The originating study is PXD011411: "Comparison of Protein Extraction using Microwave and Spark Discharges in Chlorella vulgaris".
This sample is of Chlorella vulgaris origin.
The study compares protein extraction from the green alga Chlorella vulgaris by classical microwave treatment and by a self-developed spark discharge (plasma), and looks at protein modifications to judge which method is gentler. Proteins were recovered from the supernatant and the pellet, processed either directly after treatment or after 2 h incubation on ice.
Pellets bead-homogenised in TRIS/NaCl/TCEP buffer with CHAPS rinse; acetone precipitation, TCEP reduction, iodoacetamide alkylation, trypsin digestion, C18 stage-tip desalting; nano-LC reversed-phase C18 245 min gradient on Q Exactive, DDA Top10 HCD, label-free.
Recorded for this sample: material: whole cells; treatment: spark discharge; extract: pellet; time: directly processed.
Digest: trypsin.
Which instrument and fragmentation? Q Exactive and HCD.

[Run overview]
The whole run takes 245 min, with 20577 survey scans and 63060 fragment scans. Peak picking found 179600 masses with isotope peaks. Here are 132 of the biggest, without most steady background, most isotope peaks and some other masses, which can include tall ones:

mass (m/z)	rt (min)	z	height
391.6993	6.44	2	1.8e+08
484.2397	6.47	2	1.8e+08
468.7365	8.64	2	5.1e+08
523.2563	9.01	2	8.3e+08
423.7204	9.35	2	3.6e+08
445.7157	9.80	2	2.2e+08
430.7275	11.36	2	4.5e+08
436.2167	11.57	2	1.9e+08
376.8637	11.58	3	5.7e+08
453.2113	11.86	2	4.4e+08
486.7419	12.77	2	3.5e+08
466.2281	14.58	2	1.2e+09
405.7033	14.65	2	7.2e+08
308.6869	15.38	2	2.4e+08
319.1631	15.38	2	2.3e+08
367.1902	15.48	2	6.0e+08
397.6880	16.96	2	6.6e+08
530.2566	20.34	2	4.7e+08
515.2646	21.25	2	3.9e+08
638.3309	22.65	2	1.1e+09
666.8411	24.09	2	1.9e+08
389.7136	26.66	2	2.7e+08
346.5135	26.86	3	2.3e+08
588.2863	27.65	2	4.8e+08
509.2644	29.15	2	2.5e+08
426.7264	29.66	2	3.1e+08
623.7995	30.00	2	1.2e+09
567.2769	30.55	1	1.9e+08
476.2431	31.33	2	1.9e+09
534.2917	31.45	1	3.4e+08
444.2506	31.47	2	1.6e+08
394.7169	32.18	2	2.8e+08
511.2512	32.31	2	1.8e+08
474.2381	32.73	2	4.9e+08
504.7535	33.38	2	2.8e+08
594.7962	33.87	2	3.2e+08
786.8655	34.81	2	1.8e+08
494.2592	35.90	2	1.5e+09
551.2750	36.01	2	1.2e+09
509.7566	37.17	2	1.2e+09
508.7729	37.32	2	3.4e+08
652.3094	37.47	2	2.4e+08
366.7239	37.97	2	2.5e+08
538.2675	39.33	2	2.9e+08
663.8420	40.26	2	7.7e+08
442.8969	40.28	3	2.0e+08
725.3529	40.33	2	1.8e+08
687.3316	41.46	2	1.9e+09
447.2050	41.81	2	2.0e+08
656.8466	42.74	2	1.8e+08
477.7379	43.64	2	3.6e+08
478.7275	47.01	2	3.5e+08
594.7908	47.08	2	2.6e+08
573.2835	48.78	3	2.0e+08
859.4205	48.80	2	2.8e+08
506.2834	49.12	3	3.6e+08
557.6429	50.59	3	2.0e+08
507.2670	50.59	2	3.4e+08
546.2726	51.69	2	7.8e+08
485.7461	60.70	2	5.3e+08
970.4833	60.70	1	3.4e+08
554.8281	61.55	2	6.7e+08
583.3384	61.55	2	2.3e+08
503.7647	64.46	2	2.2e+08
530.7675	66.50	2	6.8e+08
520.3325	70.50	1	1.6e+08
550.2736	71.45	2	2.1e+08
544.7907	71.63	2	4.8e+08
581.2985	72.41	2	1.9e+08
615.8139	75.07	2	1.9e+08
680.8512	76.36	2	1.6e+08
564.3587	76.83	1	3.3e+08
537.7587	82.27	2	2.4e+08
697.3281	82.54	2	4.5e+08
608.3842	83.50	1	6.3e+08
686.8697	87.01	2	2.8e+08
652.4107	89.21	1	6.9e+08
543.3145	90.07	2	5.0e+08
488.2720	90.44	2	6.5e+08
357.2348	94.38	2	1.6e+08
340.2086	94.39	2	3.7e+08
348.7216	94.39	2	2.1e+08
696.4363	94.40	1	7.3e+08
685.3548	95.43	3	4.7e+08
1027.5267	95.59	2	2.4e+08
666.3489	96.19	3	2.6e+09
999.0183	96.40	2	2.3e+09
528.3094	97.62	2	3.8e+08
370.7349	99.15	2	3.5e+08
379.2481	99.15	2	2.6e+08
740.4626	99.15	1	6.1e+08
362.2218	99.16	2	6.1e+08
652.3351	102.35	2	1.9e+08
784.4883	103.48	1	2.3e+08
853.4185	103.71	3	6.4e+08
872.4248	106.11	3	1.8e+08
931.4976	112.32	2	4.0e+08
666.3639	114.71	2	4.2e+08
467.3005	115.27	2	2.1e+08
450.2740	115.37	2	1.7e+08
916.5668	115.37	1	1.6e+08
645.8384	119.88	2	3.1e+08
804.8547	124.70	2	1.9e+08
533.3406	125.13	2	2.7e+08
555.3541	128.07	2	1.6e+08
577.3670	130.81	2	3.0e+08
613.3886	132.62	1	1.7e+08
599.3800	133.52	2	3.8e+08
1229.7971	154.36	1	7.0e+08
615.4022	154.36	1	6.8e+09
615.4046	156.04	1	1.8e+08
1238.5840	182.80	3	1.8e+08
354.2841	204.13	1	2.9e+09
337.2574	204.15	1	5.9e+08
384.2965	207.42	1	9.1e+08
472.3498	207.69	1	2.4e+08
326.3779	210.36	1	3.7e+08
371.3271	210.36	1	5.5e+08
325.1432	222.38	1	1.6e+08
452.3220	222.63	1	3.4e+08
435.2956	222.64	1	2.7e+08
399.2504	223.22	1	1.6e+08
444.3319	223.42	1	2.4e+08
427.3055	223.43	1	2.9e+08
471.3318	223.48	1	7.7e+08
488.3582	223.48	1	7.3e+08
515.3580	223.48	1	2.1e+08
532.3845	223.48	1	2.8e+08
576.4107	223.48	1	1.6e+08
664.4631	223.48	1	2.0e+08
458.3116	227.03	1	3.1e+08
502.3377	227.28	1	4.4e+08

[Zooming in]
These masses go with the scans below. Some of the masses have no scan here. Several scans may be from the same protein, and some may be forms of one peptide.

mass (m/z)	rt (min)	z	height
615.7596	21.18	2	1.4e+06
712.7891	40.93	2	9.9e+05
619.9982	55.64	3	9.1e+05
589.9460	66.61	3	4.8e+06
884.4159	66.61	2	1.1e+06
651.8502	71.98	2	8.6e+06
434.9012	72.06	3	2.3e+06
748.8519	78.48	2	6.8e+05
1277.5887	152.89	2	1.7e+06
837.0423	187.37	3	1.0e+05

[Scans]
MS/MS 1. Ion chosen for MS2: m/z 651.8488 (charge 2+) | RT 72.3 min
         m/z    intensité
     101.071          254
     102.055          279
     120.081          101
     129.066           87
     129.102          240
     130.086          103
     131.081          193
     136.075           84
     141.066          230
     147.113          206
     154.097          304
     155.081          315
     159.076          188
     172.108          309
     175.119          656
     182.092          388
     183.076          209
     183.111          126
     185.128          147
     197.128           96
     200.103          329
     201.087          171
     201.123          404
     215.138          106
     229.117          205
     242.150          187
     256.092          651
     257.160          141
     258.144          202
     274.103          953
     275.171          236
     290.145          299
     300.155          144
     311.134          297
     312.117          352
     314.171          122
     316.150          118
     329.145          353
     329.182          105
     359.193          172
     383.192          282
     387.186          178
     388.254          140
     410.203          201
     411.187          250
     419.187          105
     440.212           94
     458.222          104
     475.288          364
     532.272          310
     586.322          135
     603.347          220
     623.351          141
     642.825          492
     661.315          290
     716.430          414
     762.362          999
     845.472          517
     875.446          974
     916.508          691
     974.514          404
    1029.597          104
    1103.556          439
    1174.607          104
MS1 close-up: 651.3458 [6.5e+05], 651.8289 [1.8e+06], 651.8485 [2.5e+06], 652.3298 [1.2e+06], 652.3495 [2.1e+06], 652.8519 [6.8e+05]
Interpretation: ASDLAELQSLQK (prob. 99%)
Protein: phosphoenolpyruvate carboxykinase (ATP) (D9Q98_005714, A0A9D4TML4)
Labelled peaks: 101.071 -> immonium Q, 102.055 -> immonium E, 129.102 -> y1-H2O, 130.086 -> y1-NH3, 131.081 -> a2, 141.066 -> b2-H2O, 147.113 -> y1, 159.076 -> b2, 256.092 -> b3-H2O, 257.160 -> y2-H2O, 258.144 -> y2-NH3, 274.103 -> b3, 275.171 -> y2, 300.155 -> int. DLA, 314.171 -> int. LAE, 316.150 -> int. SDL, 329.182 -> int. LQS, 359.193 -> a4, 387.186 -> b4, 388.254 -> y3, 440.212 -> b5-H2O, 458.222 -> b5, 475.288 -> y4, 586.322 -> y5-NH3, 603.347 -> y5, 716.430 -> y6, 845.472 -> y7, 916.508 -> y8, 1029.597 -> y9
Likely interfering peptide: QAEVLTEIEDR (2+), giving 175.119 -> y1, 200.103 -> b2, 290.145 -> y2, 329.145 -> b3, 419.187 -> y3, 532.272 -> y4, 661.315 -> y5, 762.362 -> y6, 875.446 -> y7, 974.514 -> y8, 1103.556 -> y9

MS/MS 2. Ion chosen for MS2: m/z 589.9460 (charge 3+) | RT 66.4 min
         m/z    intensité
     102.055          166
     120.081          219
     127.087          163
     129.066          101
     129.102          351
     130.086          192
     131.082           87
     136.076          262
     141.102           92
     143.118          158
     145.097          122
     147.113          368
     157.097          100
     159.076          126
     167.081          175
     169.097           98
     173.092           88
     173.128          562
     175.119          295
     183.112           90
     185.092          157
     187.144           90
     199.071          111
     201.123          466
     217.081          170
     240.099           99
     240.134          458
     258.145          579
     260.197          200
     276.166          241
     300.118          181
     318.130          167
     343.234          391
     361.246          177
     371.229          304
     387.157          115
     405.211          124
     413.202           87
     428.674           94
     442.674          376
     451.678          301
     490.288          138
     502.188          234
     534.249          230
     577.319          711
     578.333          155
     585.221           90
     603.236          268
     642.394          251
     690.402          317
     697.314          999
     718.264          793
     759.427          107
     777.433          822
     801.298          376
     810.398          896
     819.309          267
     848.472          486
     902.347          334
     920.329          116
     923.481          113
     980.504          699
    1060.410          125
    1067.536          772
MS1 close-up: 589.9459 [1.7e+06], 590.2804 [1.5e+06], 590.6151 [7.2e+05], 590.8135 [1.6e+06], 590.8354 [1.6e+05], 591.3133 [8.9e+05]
Interpretation: DRDDTDTTASLSETLK (prob. 99%)
Protein: phosphoenolpyruvate carboxykinase (ATP) (D9Q98_005714, A0A9D4TML4)
Labelled peaks: 102.055 -> immonium E, 129.102 -> y1-H2O, 130.086 -> y1-NH3, 147.113 -> y1, 260.197 -> y2, 300.118 -> int. TDT-H2O, 318.130 -> int. TDT, 343.234 -> y3-H2O, 361.246 -> y3, 451.678 -> b8-H2O^2, 490.288 -> y4, 502.188 -> b4, 577.319 -> y5, 585.221 -> b5-H2O, 603.236 -> b5, 690.402 -> y6, 718.264 -> b6, 759.427 -> y7-H2O, 777.433 -> y7, 801.298 -> b7-H2O, 819.309 -> b7, 848.472 -> y8, 902.347 -> b8-H2O, 1060.410 -> b10-H2O
Likely interfering peptide: ISGLIYEETR (2+), giving 175.119 -> y1, 201.123 -> b2, 258.145 -> b3, 276.166 -> y2, 371.229 -> b4, 405.211 -> y3, 534.249 -> y4, 697.314 -> y5, 810.398 -> y6, 923.481 -> y7, 980.504 -> y8, 1067.536 -> y9

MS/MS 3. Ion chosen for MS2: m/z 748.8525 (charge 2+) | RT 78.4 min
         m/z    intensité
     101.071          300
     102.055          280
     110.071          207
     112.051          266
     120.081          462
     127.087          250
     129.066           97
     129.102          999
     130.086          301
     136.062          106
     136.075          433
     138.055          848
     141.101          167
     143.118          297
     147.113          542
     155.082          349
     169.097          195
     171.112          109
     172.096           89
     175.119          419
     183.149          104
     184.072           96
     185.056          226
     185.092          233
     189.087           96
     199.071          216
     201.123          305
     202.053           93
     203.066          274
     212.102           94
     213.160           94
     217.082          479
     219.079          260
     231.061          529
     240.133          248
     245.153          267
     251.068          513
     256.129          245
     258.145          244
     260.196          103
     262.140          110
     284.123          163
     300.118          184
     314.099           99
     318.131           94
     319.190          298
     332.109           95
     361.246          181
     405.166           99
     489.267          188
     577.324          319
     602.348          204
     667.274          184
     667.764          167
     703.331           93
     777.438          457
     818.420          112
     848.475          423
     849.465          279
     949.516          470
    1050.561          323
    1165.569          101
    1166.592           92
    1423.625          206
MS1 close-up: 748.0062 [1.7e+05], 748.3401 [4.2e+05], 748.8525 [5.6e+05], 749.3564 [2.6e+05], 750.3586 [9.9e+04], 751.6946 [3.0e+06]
Relative to scan 2, the neutral mass is about 271.13 Da lighter. Shared peaks include that scan's y1, y2, y3, y5, y7 and y8. Shifted by that mass: scan 2's b4 to 231.061 (b2 here), b5 to 332.109 (b3 here).
Interpretation: DDTDTTASLSETLK (prob. 99%)
Protein: phosphoenolpyruvate carboxykinase (ATP) (D9Q98_005714, A0A9D4TML4)
Labelled peaks: 102.055 -> immonium E, 129.102 -> y1-H2O, 130.086 -> y1-NH3, 147.113 -> y1, 203.066 -> a2, 231.061 -> b2, 260.196 -> y2, 300.118 -> int. TDT-H2O, 314.099 -> b3-H2O, 318.131 -> int. TDT, 332.109 -> b3, 361.246 -> y3, 577.324 -> y5, 777.438 -> y7, 848.475 -> y8, 949.516 -> y9, 1050.561 -> y10

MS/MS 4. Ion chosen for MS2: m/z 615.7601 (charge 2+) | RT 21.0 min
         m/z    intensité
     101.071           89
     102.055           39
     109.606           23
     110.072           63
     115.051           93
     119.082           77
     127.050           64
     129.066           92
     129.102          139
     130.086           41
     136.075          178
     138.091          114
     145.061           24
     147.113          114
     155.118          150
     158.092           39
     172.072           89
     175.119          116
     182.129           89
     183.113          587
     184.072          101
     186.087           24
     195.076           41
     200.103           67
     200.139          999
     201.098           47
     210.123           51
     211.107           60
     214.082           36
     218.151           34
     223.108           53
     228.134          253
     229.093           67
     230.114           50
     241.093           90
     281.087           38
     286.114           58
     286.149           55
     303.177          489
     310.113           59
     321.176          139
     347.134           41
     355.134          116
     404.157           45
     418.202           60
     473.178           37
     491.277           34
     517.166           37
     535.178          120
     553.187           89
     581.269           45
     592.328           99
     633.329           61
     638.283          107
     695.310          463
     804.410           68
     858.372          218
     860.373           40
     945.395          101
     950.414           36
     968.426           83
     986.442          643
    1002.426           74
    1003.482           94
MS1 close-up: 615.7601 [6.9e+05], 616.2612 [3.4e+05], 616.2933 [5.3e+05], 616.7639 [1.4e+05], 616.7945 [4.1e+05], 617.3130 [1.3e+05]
Interpretation: GGGGGSYGGYDQR (prob. 99%)
Protein: RRM domain-containing protein (D9Q98_008622, A0A9D4TIB0)
Labelled peaks: 101.071 -> immonium Q, 115.051 -> b2, 136.075 -> immonium Y, 158.092 -> y1-NH3, 172.072 -> b3, 175.119 -> y1, 201.098 -> a4, 229.093 -> b4, 286.114 -> b5, 286.149 -> y2-NH3, 303.177 -> y2, 355.134 -> b6-H2O, 418.202 -> y3, 581.269 -> y4, 638.283 -> y5, 695.310 -> y6, 858.372 -> y7, 1002.426 -> y9

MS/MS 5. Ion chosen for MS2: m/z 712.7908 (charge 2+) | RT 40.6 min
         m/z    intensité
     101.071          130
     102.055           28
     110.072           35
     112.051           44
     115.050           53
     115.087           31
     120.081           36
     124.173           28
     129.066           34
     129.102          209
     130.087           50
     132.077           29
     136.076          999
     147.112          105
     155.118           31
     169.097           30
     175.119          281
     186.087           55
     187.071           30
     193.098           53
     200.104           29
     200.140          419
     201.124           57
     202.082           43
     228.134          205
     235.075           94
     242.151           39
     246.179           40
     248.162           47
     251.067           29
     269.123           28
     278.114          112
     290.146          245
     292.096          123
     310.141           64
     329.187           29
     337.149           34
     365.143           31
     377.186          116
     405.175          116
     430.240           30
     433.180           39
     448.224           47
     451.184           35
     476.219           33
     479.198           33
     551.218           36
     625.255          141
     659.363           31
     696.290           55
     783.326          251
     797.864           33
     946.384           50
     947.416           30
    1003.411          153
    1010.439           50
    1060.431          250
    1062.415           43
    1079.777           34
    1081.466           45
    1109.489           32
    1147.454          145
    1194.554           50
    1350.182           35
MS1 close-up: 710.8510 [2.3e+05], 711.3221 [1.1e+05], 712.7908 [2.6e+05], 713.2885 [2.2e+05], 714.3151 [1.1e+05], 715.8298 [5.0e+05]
Interpretation: GGYSGGYSAGYDDR (prob. 99%)
Protein: RRM domain-containing protein (D9Q98_008622, A0A9D4TIB0)
Labelled peaks: 101.071 -> int. AG-CO, 115.050 -> b2, 129.066 -> int. AG, 136.076 -> immonium Y, 175.119 -> y1, 202.082 -> int. SGG, 278.114 -> b3, 290.146 -> y2, 337.149 -> a4, 365.143 -> b4, 405.175 -> y3, 625.255 -> y5, 696.290 -> y6, 783.326 -> y7, 946.384 -> y8, 1003.411 -> y9, 1060.431 -> y10, 1147.454 -> y11

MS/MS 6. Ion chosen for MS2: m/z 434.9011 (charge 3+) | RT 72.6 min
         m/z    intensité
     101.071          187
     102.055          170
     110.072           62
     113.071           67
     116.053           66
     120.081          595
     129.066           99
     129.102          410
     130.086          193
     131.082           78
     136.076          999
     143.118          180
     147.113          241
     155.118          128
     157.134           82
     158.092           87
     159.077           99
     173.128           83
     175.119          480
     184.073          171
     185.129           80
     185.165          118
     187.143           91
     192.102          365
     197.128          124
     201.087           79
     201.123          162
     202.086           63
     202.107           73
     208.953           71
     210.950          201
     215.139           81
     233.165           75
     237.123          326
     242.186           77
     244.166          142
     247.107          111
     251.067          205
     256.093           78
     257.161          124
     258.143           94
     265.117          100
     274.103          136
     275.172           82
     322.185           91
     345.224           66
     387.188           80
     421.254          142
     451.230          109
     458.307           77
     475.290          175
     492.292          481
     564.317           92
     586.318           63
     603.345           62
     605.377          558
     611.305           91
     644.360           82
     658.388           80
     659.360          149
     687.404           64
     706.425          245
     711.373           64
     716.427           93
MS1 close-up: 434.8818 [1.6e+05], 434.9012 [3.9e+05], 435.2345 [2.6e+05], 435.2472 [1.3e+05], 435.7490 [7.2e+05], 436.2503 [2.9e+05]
The same neutral mass as scan 1, in a different charge state and at about the same time. The peaks in common include scan 1's b2, b3, b4, y1, y2, y4, y5 and y6.
Interpretation: ASDLAELQSLQK (prob. 90%)
Protein: phosphoenolpyruvate carboxykinase (ATP) (D9Q98_005714, A0A9D4TML4)
Labelled peaks: 101.071 -> immonium Q, 102.055 -> immonium E, 129.102 -> y1-H2O, 130.086 -> y1-NH3, 131.082 -> a2, 147.113 -> y1, 159.077 -> b2, 256.093 -> b3-H2O, 257.161 -> y2-H2O, 258.143 -> y2-NH3, 274.103 -> b3, 275.172 -> y2, 387.188 -> b4, 475.290 -> y4, 586.318 -> y5-NH3, 603.345 -> y5, 716.427 -> y6

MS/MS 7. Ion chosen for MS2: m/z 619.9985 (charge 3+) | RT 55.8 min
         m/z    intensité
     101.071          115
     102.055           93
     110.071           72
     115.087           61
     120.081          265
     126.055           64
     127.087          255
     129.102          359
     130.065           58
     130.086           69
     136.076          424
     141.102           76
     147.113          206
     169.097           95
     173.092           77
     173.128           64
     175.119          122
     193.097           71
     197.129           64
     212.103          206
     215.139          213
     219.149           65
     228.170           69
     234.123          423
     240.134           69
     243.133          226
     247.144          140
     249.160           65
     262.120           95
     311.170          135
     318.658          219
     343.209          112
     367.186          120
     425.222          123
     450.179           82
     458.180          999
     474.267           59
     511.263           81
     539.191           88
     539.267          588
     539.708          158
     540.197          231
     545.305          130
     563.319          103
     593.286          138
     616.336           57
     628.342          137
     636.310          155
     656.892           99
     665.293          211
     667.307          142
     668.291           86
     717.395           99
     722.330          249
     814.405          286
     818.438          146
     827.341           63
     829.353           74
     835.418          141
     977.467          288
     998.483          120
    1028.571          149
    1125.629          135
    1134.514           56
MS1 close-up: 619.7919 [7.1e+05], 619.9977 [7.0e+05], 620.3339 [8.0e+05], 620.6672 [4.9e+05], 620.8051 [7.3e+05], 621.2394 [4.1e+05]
Interpretation: (cam)-PGVNNPPPPITTAAAQQK (prob. 70%); or anything else (prob. 30%)
Protein: phosphoenolpyruvate carboxykinase (ATP) (D9Q98_005714, A0A9D4TML4), if the peptide is right
Labelled peaks: 101.071 -> immonium Q, 127.087 -> a1, 129.102 -> y1-H2O, 130.086 -> y1-NH3, 147.113 -> y1, 212.103 -> b2, 311.170 -> b3, 474.267 -> y4, 545.305 -> y5, 563.319 -> y11^2, 616.336 -> y6, 636.310 -> b6, 717.395 -> y7, 818.438 -> y8, 1028.571 -> y10, 1125.629 -> y11

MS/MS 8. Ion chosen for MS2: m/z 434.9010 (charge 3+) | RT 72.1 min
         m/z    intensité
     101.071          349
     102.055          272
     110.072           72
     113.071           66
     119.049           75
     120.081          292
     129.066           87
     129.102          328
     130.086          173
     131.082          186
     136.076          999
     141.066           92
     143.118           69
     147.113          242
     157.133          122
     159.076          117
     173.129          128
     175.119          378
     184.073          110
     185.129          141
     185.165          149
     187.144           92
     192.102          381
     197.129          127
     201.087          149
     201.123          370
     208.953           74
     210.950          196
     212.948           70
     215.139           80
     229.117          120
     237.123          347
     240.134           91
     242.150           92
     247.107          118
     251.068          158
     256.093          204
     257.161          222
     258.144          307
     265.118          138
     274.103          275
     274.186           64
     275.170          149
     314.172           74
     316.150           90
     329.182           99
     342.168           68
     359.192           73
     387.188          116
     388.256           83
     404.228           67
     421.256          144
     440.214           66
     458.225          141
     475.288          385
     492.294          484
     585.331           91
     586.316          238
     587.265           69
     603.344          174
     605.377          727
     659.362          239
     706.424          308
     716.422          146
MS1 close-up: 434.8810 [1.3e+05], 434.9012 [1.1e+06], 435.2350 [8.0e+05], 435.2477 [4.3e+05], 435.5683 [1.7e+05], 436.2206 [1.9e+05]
Same precursor as scan 6. The peaks in common include that scan's b2, b3, b4, y1, y2, y4, y5 and y6.
Interpretation: ASDLAELQSLQK (prob. 99%)
Protein: phosphoenolpyruvate carboxykinase (ATP) (D9Q98_005714, A0A9D4TML4)
Labelled peaks: 101.071 -> immonium Q, 102.055 -> immonium E, 129.102 -> y1-H2O, 130.086 -> y1-NH3, 131.082 -> a2, 141.066 -> b2-H2O, 147.113 -> y1, 159.076 -> b2, 256.093 -> b3-H2O, 257.161 -> y2-H2O, 258.144 -> y2-NH3, 274.103 -> b3, 275.170 -> y2, 314.172 -> int. LAE, 316.150 -> int. SDL, 329.182 -> int. LQS, 359.192 -> a4, 387.188 -> b4, 388.256 -> y3, 440.214 -> b5-H2O, 458.225 -> b5, 475.288 -> y4, 585.331 -> y5-H2O, 586.316 -> y5-NH3, 587.265 -> b6, 603.344 -> y5, 716.422 -> y6

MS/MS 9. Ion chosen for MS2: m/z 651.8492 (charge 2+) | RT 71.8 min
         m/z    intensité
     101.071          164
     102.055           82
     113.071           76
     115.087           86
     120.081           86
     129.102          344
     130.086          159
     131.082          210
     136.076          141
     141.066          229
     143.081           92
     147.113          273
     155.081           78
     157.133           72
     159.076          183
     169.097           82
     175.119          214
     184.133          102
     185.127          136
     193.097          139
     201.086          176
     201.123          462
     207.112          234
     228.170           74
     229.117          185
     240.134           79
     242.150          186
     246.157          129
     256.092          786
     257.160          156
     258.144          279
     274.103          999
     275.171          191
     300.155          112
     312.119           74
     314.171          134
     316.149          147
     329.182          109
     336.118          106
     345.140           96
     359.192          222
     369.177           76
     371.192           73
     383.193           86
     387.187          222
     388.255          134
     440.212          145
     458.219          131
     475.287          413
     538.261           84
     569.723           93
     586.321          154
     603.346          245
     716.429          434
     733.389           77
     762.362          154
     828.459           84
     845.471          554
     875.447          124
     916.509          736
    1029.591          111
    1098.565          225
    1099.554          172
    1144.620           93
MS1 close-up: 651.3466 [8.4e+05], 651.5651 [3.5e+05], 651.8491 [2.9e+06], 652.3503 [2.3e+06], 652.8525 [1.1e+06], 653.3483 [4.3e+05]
The same precursor as scan 1. The peaks in common include that scan's y2, y3, y4, y5, y6, y7, y8 and y9.
Interpretation: ASDLAELQSLQK (prob. 99%)
Protein: phosphoenolpyruvate carboxykinase (ATP) (D9Q98_005714, A0A9D4TML4)
Labelled peaks: 101.071 -> immonium Q, 102.055 -> immonium E, 129.102 -> y1-H2O, 130.086 -> y1-NH3, 131.082 -> a2, 141.066 -> b2-H2O, 147.113 -> y1, 157.133 -> int. LA-CO, 159.076 -> b2, 185.127 -> int. LA, 201.086 -> int. AE, 201.123 -> int. SL, 229.117 -> int. DL, 242.150 -> int. LQ, 256.092 -> b3-H2O, 257.160 -> y2-H2O, 258.144 -> y2-NH3, 274.103 -> b3, 275.171 -> y2, 300.155 -> int. DLA, 314.171 -> int. LAE, 316.149 -> int. SDL, 329.182 -> int. LQS, 359.192 -> a4, 369.177 -> b4-H2O, 371.192 -> int. ELQ, 387.187 -> b4, 388.255 -> y3, 440.212 -> b5-H2O, 475.287 -> y4, 586.321 -> y5-NH3, 603.346 -> y5, 716.429 -> y6, 845.471 -> y7, 916.509 -> y8, 1029.591 -> y9, 1144.620 -> y10

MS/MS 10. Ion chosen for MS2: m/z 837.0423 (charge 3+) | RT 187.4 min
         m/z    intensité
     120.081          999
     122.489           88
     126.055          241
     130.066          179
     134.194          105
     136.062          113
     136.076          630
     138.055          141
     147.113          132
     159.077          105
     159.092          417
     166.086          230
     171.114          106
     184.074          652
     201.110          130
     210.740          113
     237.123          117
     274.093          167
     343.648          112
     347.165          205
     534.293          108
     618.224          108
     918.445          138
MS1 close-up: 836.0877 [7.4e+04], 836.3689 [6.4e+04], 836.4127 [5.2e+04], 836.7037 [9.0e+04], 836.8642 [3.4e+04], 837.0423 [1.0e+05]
Interpretation: unknown

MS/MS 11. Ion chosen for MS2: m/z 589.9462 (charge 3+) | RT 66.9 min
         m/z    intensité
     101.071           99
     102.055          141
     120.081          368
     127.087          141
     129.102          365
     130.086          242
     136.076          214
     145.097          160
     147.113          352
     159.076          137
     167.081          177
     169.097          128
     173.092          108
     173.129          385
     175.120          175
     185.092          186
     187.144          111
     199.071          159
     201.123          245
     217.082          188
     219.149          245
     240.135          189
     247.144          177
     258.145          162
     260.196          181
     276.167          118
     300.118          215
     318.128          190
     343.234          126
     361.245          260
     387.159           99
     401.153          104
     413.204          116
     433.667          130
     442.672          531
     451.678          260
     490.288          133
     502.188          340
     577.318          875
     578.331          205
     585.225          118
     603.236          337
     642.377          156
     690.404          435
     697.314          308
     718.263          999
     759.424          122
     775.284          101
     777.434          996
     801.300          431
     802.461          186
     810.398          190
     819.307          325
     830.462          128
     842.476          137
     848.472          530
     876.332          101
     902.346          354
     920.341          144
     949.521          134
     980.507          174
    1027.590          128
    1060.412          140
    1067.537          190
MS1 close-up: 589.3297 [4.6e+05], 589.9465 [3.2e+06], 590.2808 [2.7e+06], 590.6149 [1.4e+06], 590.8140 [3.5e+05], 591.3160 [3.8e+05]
Same precursor as scan 2. Recurring here: that scan's y1, y2, y3, y4, y5, y6, y7 and y8.
Interpretation: DRDDTDTTASLSETLK (prob. 99%)
Protein: phosphoenolpyruvate carboxykinase (ATP) (D9Q98_005714, A0A9D4TML4)
Labelled peaks: 102.055 -> immonium E, 129.102 -> y1-H2O, 130.086 -> y1-NH3, 145.097 -> int. TA-CO, 147.113 -> y1, 159.076 -> int. AS, 173.092 -> int. TA, 173.129 -> int. SL-CO, 199.071 -> int. DT-H2O, 201.123 -> int. SL, 217.082 -> int. DT, 260.196 -> y2, 300.118 -> int. TDT-H2O, 318.128 -> int. TDT, 343.234 -> y3-H2O, 361.245 -> y3, 387.159 -> b3, 401.153 -> b7-H2O^2, 451.678 -> b8-H2O^2, 490.288 -> y4, 502.188 -> b4, 577.318 -> y5, 585.225 -> b5-H2O, 603.236 -> b5, 690.404 -> y6, 718.263 -> b6, 759.424 -> y7-H2O, 777.434 -> y7, 801.300 -> b7-H2O, 819.307 -> b7, 830.462 -> y8-H2O, 848.472 -> y8, 902.346 -> b8-H2O, 949.521 -> y9, 1060.412 -> b10-H2O

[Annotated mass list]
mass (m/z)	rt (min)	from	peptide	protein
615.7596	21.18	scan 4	GGGGGSYGGYDQR	RRM domain-containing protein (A0A9D4TIB0)
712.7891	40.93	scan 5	GGYSGGYSAGYDDR	RRM domain-containing protein (A0A9D4TIB0)
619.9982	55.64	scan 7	(cam)-PGVNNPPPPITTAAAQQK (uncertain)	phosphoenolpyruvate carboxykinase (ATP) (A0A9D4TML4), if the peptide is right
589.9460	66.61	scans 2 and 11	DRDDTDTTASLSETLK	phosphoenolpyruvate carboxykinase (ATP) (A0A9D4TML4)
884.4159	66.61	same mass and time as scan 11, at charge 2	DRDDTDTTASLSETLK	phosphoenolpyruvate carboxykinase (ATP) (A0A9D4TML4)
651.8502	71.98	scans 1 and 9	ASDLAELQSLQK	phosphoenolpyruvate carboxykinase (ATP) (A0A9D4TML4)
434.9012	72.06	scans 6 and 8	ASDLAELQSLQK	phosphoenolpyruvate carboxykinase (ATP) (A0A9D4TML4)
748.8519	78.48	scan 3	DDTDTTASLSETLK	phosphoenolpyruvate carboxykinase (ATP) (A0A9D4TML4)
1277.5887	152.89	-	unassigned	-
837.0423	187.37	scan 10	unassigned	-

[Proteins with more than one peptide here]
- Scans 1, 2, 3, 6, 8, 9 and 11: 3 peptides of phosphoenolpyruvate carboxykinase (ATP) (D9Q98_005714, A0A9D4TML4). These scans cover residues 43-54 and 58-73 of its 649 residues. Scan 7 may belong here too.
- Scans 4 and 5: 2 peptides of RRM domain-containing protein (D9Q98_008622, A0A9D4TIB0). These scans cover residues 230-242 and 272-285 of its 345 residues.